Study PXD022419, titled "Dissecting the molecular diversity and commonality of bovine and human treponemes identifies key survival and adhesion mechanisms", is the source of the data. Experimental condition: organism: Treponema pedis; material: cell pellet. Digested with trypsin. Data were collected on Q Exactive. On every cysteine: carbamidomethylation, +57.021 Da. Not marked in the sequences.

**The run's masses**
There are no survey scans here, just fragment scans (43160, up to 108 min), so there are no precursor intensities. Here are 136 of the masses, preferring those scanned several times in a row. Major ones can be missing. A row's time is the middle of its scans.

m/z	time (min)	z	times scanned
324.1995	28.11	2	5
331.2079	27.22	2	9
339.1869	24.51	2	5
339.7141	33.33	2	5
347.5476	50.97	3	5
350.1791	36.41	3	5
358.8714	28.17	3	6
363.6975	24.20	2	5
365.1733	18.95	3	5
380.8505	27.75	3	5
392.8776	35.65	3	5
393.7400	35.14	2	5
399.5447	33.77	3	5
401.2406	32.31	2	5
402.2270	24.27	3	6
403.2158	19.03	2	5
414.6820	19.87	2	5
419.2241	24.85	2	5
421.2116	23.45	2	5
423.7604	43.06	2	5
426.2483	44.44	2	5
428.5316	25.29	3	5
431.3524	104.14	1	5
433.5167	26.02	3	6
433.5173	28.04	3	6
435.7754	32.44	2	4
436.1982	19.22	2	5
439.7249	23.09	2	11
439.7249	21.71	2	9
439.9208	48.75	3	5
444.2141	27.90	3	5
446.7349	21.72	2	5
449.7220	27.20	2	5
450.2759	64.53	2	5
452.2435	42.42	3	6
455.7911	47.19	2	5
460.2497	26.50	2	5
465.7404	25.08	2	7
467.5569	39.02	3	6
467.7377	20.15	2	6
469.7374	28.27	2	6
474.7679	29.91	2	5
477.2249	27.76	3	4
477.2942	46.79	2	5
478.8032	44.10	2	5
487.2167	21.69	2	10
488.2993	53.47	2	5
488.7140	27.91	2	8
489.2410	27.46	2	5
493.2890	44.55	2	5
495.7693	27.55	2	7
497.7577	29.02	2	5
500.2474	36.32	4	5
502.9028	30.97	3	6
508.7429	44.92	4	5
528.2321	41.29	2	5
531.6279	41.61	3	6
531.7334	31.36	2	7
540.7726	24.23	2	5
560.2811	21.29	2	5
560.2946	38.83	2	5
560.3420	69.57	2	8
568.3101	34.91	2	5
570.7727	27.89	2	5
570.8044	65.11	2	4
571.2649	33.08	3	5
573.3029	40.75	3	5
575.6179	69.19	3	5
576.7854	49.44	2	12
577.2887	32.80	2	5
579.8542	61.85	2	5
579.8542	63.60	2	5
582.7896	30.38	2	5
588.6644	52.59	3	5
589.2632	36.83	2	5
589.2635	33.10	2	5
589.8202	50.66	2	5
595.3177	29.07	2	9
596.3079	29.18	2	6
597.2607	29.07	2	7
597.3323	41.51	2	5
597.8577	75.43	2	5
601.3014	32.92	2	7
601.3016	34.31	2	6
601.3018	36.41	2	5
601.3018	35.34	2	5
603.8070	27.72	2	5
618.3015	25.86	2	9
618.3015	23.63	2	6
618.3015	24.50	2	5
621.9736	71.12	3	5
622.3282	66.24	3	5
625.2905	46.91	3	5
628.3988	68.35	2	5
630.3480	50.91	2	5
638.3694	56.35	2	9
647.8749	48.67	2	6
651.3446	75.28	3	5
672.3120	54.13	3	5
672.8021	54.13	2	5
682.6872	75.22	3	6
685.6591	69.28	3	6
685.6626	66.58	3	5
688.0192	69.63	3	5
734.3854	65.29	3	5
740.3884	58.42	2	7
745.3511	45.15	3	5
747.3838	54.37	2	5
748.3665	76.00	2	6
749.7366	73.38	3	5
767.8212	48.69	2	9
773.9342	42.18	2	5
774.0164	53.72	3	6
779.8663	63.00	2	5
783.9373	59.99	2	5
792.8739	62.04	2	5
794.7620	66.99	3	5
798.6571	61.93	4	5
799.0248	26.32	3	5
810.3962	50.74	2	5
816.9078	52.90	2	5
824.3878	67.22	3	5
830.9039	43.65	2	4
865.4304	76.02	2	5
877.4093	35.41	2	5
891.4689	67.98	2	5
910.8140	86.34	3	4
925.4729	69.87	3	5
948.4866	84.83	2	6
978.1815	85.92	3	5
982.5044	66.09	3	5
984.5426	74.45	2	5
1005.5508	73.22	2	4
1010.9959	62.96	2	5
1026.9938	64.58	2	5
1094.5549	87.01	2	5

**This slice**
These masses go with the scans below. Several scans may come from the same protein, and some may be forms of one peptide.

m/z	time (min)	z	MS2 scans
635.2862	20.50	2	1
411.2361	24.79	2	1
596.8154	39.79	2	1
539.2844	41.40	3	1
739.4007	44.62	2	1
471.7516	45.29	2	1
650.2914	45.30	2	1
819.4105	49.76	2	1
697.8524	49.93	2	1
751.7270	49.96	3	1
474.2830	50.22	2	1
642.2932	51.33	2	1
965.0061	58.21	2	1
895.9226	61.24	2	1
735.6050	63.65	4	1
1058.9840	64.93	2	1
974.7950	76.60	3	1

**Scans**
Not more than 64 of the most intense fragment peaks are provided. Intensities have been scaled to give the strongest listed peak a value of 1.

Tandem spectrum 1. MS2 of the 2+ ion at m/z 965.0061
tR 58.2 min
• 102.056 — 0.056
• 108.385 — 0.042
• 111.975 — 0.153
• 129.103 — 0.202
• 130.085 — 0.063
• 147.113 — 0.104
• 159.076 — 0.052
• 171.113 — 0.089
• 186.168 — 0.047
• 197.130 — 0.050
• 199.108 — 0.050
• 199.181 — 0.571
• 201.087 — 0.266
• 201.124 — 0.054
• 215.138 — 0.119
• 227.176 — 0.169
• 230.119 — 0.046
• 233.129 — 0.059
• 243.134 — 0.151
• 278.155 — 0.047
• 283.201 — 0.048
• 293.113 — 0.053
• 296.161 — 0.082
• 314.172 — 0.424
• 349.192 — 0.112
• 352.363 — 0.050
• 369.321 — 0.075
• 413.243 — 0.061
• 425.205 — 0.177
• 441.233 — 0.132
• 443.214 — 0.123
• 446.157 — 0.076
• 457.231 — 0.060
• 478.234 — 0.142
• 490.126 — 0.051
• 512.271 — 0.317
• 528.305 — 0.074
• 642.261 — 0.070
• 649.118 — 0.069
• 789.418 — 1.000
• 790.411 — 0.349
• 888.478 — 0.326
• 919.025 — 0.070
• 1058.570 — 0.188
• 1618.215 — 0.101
Fragment assignments:
immonium E 102.056
y_1-H2O 129.103
y_1-NH3 130.085
y_1 147.113
a_2 199.181
b_2 227.176
y_2 278.155
internal LEA-H2O 296.161
internal LEA 314.172
y_3 349.192
internal PTLE 441.233
y_4 478.234
internal PTLEA 512.271
y_7 789.418
Match: LIGSDGEQAGIVPTLEAMK, 0.90
Source protein: Translation initiation factor IF-3 (infC, S6A204, Treponema pedis)

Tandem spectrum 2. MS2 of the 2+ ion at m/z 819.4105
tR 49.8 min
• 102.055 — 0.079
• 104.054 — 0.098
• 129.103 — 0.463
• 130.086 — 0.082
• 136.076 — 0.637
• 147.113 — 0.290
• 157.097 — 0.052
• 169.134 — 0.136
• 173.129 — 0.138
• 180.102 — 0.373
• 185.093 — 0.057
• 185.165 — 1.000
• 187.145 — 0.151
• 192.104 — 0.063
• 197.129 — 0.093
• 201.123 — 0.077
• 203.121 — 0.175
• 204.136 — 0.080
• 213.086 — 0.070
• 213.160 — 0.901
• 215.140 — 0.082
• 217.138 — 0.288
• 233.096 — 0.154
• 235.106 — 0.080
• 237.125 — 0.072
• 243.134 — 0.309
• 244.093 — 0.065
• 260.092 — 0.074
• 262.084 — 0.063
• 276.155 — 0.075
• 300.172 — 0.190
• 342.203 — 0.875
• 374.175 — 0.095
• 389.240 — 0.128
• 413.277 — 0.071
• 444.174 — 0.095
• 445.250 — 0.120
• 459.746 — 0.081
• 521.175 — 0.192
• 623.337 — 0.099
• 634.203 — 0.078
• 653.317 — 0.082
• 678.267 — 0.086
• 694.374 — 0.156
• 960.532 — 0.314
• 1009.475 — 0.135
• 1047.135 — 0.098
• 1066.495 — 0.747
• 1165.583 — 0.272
Fragment assignments:
immonium E 102.055
immonium M 104.054
y_1-H2O 129.103
y_1-NH3 130.086
immonium Y 136.076
y_1 147.113
internal VG 157.097
a_2 185.165
b_2 213.160
internal LE-CO 215.140
internal AY 235.106
internal LE 243.134
internal GGE 244.093
y_2 276.155
b_3 342.203
internal LEM 374.175
y_3 389.240
y_5 623.337
y_6 694.374
y_9 1009.475
y_10 1066.495
y_11 1165.583
Match: VLEMVGGEEAYALEK, 0.99
Source protein: Translation initiation factor IF-3 (infC, S6A204, Treponema pedis)

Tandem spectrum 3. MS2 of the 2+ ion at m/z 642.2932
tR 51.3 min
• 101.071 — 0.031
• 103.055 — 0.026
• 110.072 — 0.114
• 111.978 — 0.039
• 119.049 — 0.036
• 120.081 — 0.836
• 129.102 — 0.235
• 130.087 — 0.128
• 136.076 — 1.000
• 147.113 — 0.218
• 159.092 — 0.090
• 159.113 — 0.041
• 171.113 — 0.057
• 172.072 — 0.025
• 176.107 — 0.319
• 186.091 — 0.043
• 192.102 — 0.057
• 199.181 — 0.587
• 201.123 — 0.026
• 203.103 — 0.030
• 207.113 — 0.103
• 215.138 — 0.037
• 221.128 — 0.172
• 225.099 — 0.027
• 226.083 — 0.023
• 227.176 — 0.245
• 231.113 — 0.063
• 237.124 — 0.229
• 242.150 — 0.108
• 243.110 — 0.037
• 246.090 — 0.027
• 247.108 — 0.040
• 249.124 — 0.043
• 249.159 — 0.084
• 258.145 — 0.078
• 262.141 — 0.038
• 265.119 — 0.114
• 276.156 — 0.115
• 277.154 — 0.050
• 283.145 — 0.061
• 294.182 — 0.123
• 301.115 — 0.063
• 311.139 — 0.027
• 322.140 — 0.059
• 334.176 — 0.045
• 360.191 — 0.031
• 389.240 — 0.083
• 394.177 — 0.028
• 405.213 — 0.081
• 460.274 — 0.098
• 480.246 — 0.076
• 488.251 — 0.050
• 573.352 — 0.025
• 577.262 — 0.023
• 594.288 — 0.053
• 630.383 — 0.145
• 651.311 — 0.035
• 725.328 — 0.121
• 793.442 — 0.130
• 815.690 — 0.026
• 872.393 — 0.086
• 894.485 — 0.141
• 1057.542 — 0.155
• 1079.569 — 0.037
Fragment assignments:
immonium F 120.081
y_1-H2O 129.102
y_1-NH3 130.087
immonium Y 136.076
y_1 147.113
internal NG 172.072
a_2 221.128
b_2-H2O 231.113
internal TY-CO 237.124
internal MN 246.090
internal TY-H2O 247.108
b_2 249.124
internal TY 265.119
y_2-NH3 277.154
internal YF-CO 283.145
y_2 294.182
internal NGE 301.115
internal YF 311.139
b_3-H2O 394.177
y_3-H2O 405.213
y_4 480.246
y_5-NH3 577.262
y_5 594.288
y_6 725.328
y_7 872.393
Match: FTYFMNGEFK, 0.99
Source protein: ribose-phosphate diphosphokinase (prs, A0A0B7GTB7, Treponema phagedenis)
Probably co-isolated: ILYTYGLALEK (2+), giving b_2 227.176, y_2 276.156, y_3 389.240, y_4 460.274, y_6 630.383, y_7 793.442

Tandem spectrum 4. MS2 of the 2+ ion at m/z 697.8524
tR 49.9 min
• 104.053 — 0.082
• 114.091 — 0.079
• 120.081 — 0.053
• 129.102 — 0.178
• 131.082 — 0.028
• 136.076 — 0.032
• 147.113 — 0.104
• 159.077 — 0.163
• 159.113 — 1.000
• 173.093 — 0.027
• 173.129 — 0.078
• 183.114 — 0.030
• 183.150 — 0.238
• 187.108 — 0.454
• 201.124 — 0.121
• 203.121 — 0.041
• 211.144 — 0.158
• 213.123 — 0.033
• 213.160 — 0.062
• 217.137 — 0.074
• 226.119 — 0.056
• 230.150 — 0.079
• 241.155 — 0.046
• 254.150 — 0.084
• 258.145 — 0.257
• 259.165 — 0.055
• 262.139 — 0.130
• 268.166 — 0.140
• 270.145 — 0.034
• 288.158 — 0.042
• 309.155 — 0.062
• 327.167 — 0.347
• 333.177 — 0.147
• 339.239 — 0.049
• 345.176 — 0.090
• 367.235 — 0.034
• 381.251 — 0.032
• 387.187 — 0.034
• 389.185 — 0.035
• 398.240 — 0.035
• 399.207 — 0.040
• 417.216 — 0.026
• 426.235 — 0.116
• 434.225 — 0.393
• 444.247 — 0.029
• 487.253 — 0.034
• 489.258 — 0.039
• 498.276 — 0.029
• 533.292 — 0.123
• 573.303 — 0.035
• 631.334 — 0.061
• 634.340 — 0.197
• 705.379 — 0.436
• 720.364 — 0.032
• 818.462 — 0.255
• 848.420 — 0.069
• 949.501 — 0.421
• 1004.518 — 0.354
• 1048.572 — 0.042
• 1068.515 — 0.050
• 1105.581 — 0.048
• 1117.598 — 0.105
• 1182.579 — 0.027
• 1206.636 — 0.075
Fragment assignments:
immonium M 104.053
immonium F 120.081
y_1-H2O 129.102
y_1 147.113
b_3-H2O 254.150
y_4 489.258
Match: LGTENLFMEVNK, 0.55; or something unlisted, 0.45
Source protein: Methyl-accepting chemotaxis protein (TPE_1430, S5ZUQ2, Treponema pedis), if the peptide is right
Probably co-isolated: SVTGVMLATVTADK (2+), giving b_2 187.108, y_2 262.139, y_3 333.177, b_4 345.176, y_4 434.225, b_5 444.247, y_5 533.292, y_6 634.340, y_7 705.379, y_8 818.462, y_9 949.501, y_10 1048.572, y_12 1206.636

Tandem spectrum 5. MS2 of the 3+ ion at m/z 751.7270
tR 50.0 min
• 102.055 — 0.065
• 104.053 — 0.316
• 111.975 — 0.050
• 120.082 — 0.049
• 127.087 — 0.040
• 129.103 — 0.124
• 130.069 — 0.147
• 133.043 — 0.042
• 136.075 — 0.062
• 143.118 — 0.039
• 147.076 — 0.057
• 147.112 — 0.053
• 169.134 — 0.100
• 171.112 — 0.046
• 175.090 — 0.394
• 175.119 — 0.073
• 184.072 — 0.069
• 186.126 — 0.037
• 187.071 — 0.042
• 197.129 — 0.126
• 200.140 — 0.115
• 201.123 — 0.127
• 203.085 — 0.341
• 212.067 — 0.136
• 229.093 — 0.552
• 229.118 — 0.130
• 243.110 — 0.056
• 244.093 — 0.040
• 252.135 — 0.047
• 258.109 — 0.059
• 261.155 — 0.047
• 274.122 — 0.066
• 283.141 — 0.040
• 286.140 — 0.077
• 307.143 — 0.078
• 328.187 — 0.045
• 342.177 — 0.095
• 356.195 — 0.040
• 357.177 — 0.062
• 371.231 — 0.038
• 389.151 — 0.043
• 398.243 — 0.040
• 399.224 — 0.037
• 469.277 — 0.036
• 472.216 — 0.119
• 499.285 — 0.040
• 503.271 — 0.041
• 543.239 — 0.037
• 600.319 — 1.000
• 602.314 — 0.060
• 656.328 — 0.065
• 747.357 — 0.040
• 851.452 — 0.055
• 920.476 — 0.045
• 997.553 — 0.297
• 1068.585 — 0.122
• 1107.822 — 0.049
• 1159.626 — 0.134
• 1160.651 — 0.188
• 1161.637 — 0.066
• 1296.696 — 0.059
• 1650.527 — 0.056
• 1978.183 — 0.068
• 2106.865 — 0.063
Fragment assignments:
immonium E 102.055
immonium M 104.053
y_1-H2O 129.103
immonium C(cam) 133.043
internal GL-CO 143.118
y_1 147.112
internal PV-CO 169.134
internal GL 171.112
a_2 175.090
internal AD 187.071
internal PV 197.129
internal AK 200.140
internal LD-CO 201.123
b_2 203.085
internal LD 229.118
internal DAG 244.093
y_4²⁺ 252.135
internal AAD 258.109
b_3 274.122
internal GLD 286.140
y_2 307.143
internal DLV 328.187
y_6-NH3²⁺ 356.195
internal DAGL 357.177
b_4 389.151
internal PTAK 398.243
internal GLDL 399.224
y_9²⁺ 499.285
y_4 503.271
y_5 600.319
y_9 997.553
y_10 1068.585
y_12 1296.696
Match: MAADAGLDLVEVAPTAKPPVCK, 0.90
Source protein: Translation initiation factor IF-3 (infC, S6A204, Treponema pedis)

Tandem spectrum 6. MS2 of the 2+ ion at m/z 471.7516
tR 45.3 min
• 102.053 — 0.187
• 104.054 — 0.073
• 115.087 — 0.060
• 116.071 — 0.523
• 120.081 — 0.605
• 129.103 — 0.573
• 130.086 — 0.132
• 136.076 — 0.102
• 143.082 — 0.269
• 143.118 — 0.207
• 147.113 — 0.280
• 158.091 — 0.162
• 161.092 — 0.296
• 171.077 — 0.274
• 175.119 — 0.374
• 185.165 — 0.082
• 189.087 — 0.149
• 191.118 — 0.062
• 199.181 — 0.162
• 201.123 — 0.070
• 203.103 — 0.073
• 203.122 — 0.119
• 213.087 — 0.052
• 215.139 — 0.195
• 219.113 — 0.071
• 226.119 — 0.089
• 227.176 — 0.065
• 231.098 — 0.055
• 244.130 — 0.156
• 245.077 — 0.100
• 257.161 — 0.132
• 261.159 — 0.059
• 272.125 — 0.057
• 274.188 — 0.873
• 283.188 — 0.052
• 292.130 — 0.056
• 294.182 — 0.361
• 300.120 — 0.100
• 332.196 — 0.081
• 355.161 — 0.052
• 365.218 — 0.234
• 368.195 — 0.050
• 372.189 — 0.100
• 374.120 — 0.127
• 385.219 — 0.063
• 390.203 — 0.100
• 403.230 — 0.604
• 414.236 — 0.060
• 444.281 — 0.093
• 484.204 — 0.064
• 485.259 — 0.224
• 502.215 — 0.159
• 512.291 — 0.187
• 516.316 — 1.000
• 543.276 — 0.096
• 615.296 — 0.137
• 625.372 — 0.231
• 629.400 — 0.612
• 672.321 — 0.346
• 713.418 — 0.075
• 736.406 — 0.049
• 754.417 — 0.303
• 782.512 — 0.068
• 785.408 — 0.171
Fragment assignments:
immonium F 120.081
y_1-H2O 129.103
y_1-NH3 130.086
y_1 147.113
a_2 161.092
b_2-H2O 171.077
b_2 189.087
y_2 294.182
b_3-H2O 300.120
internal LFA 332.196
y_3 365.218
internal ELF 390.203
y_4 512.291
y_5 625.372
y_6-H2O 736.406
y_6 754.417
Match: STELFAFK, 0.99
Source protein: Ribosome maturation factor RimP (rimP, S6A945, Treponema pedis)
Probably co-isolated: GIKDEEILIEVR (3+), giving y_1 175.119, y_2 274.188, y_3 403.230, b_4 414.236, y_4 516.316, b_5 543.276, y_5 629.400, b_6 672.321, b_7 785.408

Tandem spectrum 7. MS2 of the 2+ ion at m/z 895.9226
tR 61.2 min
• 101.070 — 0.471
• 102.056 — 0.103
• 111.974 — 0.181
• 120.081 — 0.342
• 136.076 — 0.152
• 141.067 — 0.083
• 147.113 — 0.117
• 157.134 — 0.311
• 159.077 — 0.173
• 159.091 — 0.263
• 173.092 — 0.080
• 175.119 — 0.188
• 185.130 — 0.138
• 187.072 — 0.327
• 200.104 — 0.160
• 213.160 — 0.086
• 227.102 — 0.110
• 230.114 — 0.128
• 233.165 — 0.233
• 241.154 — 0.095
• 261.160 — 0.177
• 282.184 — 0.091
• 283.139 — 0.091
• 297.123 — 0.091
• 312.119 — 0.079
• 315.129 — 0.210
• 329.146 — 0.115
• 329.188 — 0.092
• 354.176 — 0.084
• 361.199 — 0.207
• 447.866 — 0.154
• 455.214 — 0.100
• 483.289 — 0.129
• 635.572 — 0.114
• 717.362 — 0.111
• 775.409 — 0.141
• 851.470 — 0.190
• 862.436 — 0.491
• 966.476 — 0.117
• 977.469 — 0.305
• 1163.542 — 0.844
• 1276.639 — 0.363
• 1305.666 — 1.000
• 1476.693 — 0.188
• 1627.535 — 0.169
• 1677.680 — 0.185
Fragment assignments:
immonium Q 101.070
immonium E 102.056
a_2 159.077
immonium W 159.091
y_1 175.119
b_2 187.072
b_3-H2O 297.123
b_3 315.129
internal EQA 329.146
y_2 361.199
y_6 775.409
y_7 862.436
y_8 977.469
y_9 1163.542
y_10 1276.639
y_12 1476.693
Match: GEQAEIWDSAITEWR, 0.99
Source protein: Ribosome maturation factor RimP (rimP, S6A945, Treponema pedis)

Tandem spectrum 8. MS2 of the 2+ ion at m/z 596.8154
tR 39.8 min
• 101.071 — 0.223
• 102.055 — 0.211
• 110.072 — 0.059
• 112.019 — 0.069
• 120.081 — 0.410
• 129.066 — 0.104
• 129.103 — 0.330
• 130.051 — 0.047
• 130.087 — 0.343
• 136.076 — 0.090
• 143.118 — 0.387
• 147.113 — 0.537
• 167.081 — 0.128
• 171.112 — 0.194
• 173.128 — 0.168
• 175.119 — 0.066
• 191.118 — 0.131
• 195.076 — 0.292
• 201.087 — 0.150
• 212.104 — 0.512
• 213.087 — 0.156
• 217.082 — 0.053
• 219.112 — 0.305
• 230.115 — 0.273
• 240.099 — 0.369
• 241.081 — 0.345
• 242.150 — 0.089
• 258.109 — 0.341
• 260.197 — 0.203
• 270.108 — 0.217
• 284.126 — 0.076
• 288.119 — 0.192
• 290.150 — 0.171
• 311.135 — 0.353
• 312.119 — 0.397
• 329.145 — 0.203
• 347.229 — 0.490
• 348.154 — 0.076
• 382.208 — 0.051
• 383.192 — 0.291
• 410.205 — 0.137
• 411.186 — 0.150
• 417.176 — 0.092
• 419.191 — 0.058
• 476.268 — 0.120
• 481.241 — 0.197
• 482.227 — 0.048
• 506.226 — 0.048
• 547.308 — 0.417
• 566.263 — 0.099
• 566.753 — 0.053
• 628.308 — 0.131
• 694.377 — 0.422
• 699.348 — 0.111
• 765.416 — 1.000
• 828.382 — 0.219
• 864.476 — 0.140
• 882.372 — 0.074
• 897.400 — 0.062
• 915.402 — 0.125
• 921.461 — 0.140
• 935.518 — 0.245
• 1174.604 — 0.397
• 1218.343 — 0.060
Fragment assignments:
a_1 101.071
immonium E 102.055
immonium F 120.081
y_1-H2O 129.103
y_1-NH3 130.087
internal AV-CO 143.118
y_1 147.113
internal AV 171.112
internal AF-CO 191.118
internal EA 201.087
internal ES 217.082
internal AF 219.112
a_2 230.115
b_2-H2O 240.099
b_2-NH3 241.081
internal AVA 242.150
b_2 258.109
y_2 260.197
internal AES-H2O 270.108
internal AES 288.119
internal AFA 290.150
b_3-H2O 311.135
b_3-NH3 312.119
b_3 329.145
y_3 347.229
internal FAE 348.154
b_4-H2O 410.205
b_4-NH3 411.186
internal AFAE 419.191
y_4 476.268
b_5-H2O 481.241
b_5-NH3 482.227
y_5 547.308
b_6-H2O 628.308
y_6 694.377
b_7-H2O 699.348
y_7 765.416
b_8-H2O 828.382
y_8 864.476
y_9 935.518
Match: QEAVAFAESIK, 0.99
Source protein: DUF1490 domain-containing protein (TPE_1125, S6A3J6, Treponema pedis)

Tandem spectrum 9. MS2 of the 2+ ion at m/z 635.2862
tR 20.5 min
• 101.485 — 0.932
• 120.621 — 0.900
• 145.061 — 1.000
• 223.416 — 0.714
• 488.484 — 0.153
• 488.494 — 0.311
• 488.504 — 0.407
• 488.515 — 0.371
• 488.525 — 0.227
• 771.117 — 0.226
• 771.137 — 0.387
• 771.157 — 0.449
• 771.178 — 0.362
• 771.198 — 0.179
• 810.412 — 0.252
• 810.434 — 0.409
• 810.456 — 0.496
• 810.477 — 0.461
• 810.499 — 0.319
Fragment assignments: -
Match: unidentified

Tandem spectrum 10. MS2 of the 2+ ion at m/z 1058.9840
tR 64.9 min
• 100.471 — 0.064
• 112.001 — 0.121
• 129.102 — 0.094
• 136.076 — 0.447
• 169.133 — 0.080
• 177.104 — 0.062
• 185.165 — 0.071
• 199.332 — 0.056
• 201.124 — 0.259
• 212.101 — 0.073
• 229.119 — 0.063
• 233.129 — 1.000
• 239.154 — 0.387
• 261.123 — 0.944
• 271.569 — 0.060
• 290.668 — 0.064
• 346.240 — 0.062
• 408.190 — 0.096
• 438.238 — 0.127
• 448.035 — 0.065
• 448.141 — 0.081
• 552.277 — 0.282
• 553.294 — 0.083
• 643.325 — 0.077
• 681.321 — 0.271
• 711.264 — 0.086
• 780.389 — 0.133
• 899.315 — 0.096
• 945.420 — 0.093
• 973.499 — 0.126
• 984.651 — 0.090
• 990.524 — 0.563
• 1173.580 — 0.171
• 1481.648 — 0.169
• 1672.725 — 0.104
Fragment assignments:
y_1-H2O 129.102
immonium Y 136.076
a_2 201.124
b_2 229.119
internal PYF 408.190
y_4 438.238
y_5 552.277
y_6 681.321
y_7 780.389
y_9-NH3 973.499
y_9 990.524
y_13 1481.648
Match: DIPYFSDCEPLVENSGFK, 0.90
Source protein: Ribosome maturation factor RimP (rimP, S6A945, Treponema pedis)

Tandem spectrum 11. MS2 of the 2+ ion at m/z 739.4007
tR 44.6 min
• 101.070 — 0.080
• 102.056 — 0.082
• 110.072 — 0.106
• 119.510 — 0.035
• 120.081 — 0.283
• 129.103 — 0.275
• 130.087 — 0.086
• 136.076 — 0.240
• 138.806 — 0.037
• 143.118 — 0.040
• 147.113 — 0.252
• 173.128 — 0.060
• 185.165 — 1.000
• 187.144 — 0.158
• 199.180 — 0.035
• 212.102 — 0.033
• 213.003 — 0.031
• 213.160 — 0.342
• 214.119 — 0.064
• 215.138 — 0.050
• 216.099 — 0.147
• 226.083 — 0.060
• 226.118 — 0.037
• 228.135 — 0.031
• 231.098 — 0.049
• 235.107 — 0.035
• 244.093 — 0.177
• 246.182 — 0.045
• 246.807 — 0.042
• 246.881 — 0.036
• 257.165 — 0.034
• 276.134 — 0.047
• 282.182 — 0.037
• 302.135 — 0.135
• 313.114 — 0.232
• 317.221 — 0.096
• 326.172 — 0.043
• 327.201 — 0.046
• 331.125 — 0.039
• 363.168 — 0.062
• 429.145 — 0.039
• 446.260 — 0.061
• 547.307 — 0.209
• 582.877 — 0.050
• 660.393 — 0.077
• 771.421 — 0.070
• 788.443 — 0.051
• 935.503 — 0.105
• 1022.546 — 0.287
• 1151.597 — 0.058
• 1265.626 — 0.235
Fragment assignments:
immonium Q 101.070
immonium E 102.056
immonium F 120.081
y_1-H2O 129.103
y_1-NH3 130.087
y_1 147.113
a_2 185.165
internal LT-CO 187.144
b_2 213.160
internal VN 214.119
internal LT 215.138
internal NE-CO 216.099
internal NE-H2O 226.083
internal TE 231.098
internal SF 235.107
internal NE 244.093
y_2 246.182
internal FQ 276.134
internal TEA 302.135
internal NES-H2O 313.114
y_3 317.221
b_3 327.201
internal NES 331.125
internal SFQ 363.168
y_4 446.260
y_5 547.307
y_6 660.393
y_7-NH3 771.421
y_7 788.443
y_8 935.503
y_9 1022.546
y_10 1151.597
y_11 1265.626
Match: IVNESFQLTEAVK, 0.99
Source protein: Methyl-accepting chemotaxis protein (TPE_1430, S5ZUQ2, Treponema pedis)

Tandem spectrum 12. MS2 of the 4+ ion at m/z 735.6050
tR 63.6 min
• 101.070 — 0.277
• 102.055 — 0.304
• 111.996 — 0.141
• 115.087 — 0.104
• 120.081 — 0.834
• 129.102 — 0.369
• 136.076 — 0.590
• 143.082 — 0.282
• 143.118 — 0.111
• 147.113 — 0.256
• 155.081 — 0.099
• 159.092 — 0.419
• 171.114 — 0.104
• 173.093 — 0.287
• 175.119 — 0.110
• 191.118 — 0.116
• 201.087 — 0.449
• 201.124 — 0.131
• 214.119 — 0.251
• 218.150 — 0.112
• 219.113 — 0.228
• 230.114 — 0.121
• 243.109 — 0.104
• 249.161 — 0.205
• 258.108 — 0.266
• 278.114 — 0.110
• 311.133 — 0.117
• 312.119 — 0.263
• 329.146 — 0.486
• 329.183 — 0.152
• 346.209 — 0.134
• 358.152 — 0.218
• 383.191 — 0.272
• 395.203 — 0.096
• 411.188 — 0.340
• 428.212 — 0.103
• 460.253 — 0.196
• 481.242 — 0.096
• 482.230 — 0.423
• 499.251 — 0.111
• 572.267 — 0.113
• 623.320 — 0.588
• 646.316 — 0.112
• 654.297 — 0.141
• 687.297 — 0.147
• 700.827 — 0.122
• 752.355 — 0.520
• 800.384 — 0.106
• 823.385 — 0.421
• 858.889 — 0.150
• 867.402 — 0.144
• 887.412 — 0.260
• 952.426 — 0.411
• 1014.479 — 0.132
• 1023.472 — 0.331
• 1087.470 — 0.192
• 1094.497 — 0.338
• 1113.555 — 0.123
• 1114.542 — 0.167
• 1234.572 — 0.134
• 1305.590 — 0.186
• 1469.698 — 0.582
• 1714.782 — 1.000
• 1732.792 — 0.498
Relative to scan 8, the neutral mass is about 1746.77 Da heavier. Shared peaks include that scan's b_2, b_3 and y_1.
Fragment assignments:
a_1 101.070
immonium E 102.055
internal AA-CO 115.087
immonium F 120.081
y_1-H2O 129.102
immonium Y 136.076
internal AA 143.082
internal AV-CO 143.118
y_1 147.113
internal AV 171.114
internal EA-CO 173.093
internal AF-CO 191.118
internal EA 201.087
y_2-NH3 201.124
y_2 218.150
internal AF 219.113
a_2 230.114
internal NQ 243.109
b_2 258.108
internal YN 278.114
b_3-H2O 311.133
b_3-NH3 312.119
b_3 329.146
y_3-NH3 329.183
y_3 346.209
b_4-NH3 411.188
b_4 428.212
y_4 460.253
b_5-H2O 481.242
b_5-NH3 482.230
b_5 499.251
y_5 623.320
b_6 646.316
b_13-H2O²⁺ 700.827
y_6 752.355
b_15-H2O²⁺ 800.384
y_7 823.385
y_8 952.426
y_9 1023.472
y_10 1094.497
y_12-NH3 1305.590
b_16-H2O 1714.782
b_16 1732.792
Match: QEAVAFAESIKEDAQDIAAEAEYNQAK, 0.99
Source protein: DUF1490 domain-containing protein (TPE_1125, S6A3J6, Treponema pedis)

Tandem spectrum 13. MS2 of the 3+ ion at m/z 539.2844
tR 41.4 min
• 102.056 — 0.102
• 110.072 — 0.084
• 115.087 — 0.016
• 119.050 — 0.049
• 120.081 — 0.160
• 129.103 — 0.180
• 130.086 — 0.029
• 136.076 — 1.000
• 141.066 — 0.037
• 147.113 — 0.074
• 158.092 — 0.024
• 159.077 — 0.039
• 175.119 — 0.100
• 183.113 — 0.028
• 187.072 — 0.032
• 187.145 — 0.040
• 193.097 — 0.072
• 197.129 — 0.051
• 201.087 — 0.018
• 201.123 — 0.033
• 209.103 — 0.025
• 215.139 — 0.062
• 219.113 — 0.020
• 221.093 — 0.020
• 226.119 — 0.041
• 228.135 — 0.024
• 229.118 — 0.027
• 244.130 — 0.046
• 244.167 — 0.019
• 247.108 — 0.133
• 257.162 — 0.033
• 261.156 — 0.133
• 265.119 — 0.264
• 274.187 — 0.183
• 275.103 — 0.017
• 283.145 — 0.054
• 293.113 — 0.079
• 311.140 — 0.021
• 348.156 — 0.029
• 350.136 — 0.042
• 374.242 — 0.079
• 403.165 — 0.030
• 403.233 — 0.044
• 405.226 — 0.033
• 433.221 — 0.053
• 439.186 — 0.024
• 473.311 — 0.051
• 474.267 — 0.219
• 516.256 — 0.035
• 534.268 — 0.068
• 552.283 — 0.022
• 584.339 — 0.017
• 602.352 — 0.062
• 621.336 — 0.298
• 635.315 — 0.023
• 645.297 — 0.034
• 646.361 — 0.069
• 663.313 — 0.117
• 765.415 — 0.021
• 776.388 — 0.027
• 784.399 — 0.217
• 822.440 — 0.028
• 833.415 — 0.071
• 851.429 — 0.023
Fragment assignments:
a_1 102.056
immonium H 110.072
y_1-H2O 129.103
y_1-NH3 130.086
immonium Y 136.076
y_1 147.113
internal GY-CO 193.097
internal EV-CO 201.123
internal AH 209.103
a_2 215.139
internal GY 221.093
b_4²⁺ 226.119
internal LN 228.135
internal EV 229.118
y_2-NH3 244.130
y_2 261.156
internal YE-CO 265.119
internal YE-H2O 275.103
internal YE 293.113
internal GYE 350.136
y_3 374.242
b_4-H2O 433.221
y_4 473.311
b_5-H2O 534.268
b_5 552.283
y_5-H2O 584.339
y_5 602.352
b_6-H2O 663.313
y_6 765.415
b_7-H2O 776.388
y_7 822.440
b_8-H2O 833.415
b_8 851.429
Match: ELAHTELGYEVLNK, 0.99
Source protein: Translation initiation factor IF-3 (infC, S6A204, Treponema pedis)

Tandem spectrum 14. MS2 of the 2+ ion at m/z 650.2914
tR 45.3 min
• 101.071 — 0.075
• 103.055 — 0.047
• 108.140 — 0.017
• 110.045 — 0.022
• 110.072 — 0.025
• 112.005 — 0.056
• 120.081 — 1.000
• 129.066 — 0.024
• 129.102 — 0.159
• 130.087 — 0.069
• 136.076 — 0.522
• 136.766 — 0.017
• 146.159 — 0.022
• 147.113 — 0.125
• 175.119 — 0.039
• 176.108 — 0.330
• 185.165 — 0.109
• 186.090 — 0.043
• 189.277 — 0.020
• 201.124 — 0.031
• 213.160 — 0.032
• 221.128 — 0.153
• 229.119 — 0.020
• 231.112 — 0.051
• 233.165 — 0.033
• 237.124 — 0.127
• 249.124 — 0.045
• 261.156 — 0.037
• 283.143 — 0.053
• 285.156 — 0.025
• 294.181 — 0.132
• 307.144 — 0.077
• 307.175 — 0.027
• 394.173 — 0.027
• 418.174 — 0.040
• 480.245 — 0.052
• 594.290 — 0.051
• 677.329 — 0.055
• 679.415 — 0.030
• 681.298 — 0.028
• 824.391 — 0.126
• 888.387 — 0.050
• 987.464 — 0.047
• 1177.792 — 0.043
Relative to scan 3, the neutral mass is about 16.00 Da heavier. The peaks in common include scan 3's b_2, y_1, y_2, y_4 and y_5. Moved by the same mass: that scan's y_7 to 888.387.
Fragment assignments:
immonium F 120.081
y_1-H2O 129.102
y_1-NH3 130.087
immonium Y 136.076
y_1 147.113
a_2 221.128
b_2-H2O 231.112
b_2 249.124
y_2 294.181
b_3-H2O 394.173
y_4 480.245
y_5 594.290
y_6-CH4SO 677.329
y_7-CH4SO 824.391
y_7 888.387
y_8-CH4SO 987.464
Match: FTYFM(ox)NGEFK, 0.99
Source protein: ribose-phosphate diphosphokinase (prs, A0A0B7GTB7, Treponema phagedenis)

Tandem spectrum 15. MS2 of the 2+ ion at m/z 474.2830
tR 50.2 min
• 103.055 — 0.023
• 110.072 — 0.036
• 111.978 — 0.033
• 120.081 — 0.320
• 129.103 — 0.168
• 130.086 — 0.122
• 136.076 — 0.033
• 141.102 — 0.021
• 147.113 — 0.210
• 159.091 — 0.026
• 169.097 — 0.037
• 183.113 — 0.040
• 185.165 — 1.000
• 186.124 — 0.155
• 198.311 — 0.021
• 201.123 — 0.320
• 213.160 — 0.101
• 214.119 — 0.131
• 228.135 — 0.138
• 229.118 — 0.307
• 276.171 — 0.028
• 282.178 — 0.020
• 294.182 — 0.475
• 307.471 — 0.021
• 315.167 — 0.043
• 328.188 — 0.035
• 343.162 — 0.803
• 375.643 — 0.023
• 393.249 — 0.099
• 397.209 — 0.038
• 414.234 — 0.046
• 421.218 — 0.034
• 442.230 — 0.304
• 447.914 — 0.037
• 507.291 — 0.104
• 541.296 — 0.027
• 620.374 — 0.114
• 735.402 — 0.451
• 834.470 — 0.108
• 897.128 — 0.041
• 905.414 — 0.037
Fragment assignments:
immonium F 120.081
y_1-H2O 129.103
y_1-NH3 130.086
y_1 147.113
a_2 185.165
internal NV-CO 186.124
internal DL-CO 201.123
b_2 213.160
internal NV 214.119
internal LN 228.135
internal DL 229.118
y_2-H2O 276.171
y_2 294.182
b_3 328.188
internal DLN 343.162
y_3 393.249
internal VDLN 442.230
y_4 507.291
y_5 620.374
y_6 735.402
y_7 834.470
Match: LVDLNVFK, 0.99
Source protein: Ribosome maturation factor RimP (rimP, S6A945, Treponema pedis)

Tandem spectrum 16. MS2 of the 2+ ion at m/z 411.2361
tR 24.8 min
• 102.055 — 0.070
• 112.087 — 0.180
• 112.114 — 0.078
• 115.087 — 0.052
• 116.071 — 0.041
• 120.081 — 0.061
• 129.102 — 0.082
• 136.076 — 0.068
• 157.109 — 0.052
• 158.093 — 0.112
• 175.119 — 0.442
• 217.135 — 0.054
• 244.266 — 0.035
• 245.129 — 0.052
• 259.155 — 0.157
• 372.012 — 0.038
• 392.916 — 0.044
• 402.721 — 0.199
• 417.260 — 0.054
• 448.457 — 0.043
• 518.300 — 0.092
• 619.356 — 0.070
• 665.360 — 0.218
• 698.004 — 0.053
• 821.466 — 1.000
Fragment assignments: -
Match: unidentified

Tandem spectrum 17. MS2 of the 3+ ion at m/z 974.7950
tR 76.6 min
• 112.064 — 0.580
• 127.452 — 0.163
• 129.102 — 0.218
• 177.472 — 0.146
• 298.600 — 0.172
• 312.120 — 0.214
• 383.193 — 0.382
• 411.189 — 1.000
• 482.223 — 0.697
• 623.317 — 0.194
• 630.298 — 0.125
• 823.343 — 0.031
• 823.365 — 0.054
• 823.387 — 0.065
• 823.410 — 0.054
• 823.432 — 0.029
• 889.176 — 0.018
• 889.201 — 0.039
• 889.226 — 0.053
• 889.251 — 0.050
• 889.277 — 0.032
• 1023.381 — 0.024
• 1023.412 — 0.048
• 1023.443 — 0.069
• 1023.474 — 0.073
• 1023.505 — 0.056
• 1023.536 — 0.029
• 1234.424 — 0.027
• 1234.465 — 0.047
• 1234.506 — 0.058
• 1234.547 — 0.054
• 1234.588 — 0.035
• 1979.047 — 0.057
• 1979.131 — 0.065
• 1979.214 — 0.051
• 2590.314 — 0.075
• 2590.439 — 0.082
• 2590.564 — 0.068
Relative to scan 12, this peptide measures about 17.03 Da lighter. Shared peaks include scan 12's y_5, y_7 and y_9. Shifted by that mass: that scan's b_3 to 312.120, b_4 to 411.189, b_5 to 482.223.
Fragment assignments:
y_1-H2O 129.102
b_3 312.120
a_4 383.193
b_4 411.189
b_5 482.223
y_5 623.317
y_7 823.387
y_9 1023.474
Match: (pyro)-QEAVAFAESIKEDAQDIAAEAEYNQAK, 0.60; or something unlisted, 0.40
Source protein: DUF1490 domain-containing protein (TPE_1125, S6A3J6, Treponema pedis), if the peptide is right

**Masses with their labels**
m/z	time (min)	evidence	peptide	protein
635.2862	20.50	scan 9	unknown	-
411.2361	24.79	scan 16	unknown	-
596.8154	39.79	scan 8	QEAVAFAESIK	DUF1490 domain-containing protein (S6A3J6)
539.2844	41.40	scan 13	ELAHTELGYEVLNK	infC
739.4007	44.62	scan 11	IVNESFQLTEAVK	Methyl-accepting chemotaxis protein (S5ZUQ2)
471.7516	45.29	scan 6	STELFAFK	rimP
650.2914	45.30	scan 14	FTYFM(ox)NGEFK	prs
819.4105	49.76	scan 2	VLEMVGGEEAYALEK	infC
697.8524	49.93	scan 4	LGTENLFMEVNK (uncertain)	Methyl-accepting chemotaxis protein (S5ZUQ2), if the peptide is right
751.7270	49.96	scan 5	MAADAGLDLVEVAPTAKPPVCK	infC
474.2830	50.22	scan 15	LVDLNVFK	rimP
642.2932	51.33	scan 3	FTYFMNGEFK	prs
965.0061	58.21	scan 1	LIGSDGEQAGIVPTLEAMK	infC
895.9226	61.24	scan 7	GEQAEIWDSAITEWR	rimP
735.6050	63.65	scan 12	QEAVAFAESIKEDAQDIAAEAEYNQAK	DUF1490 domain-containing protein (S6A3J6)
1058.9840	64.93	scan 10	DIPYFSDCEPLVENSGFK	rimP
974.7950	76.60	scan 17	(pyro)-QEAVAFAESIKEDAQDIAAEAEYNQAK (uncertain)	DUF1490 domain-containing protein (S6A3J6), if the peptide is right

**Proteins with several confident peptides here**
- Scans 1, 2, 5 and 13: 4 peptides of Translation initiation factor IF-3 (infC, S6A204, Treponema pedis). These scans cover residues 20-60 and 128-156 of its 175 residues.
- Scans 6, 7, 10 and 15: 4 peptides of Ribosome maturation factor RimP (rimP, S6A945, Treponema pedis). These scans cover residues 8-33 and 91-113 of its 148 residues.
- Scans 8 and 12: 2 peptides of DUF1490 domain-containing protein (TPE_1125, S6A3J6, Treponema pedis). These scans cover residues 44-70 of its 72 residues. Scan 17 may belong here too.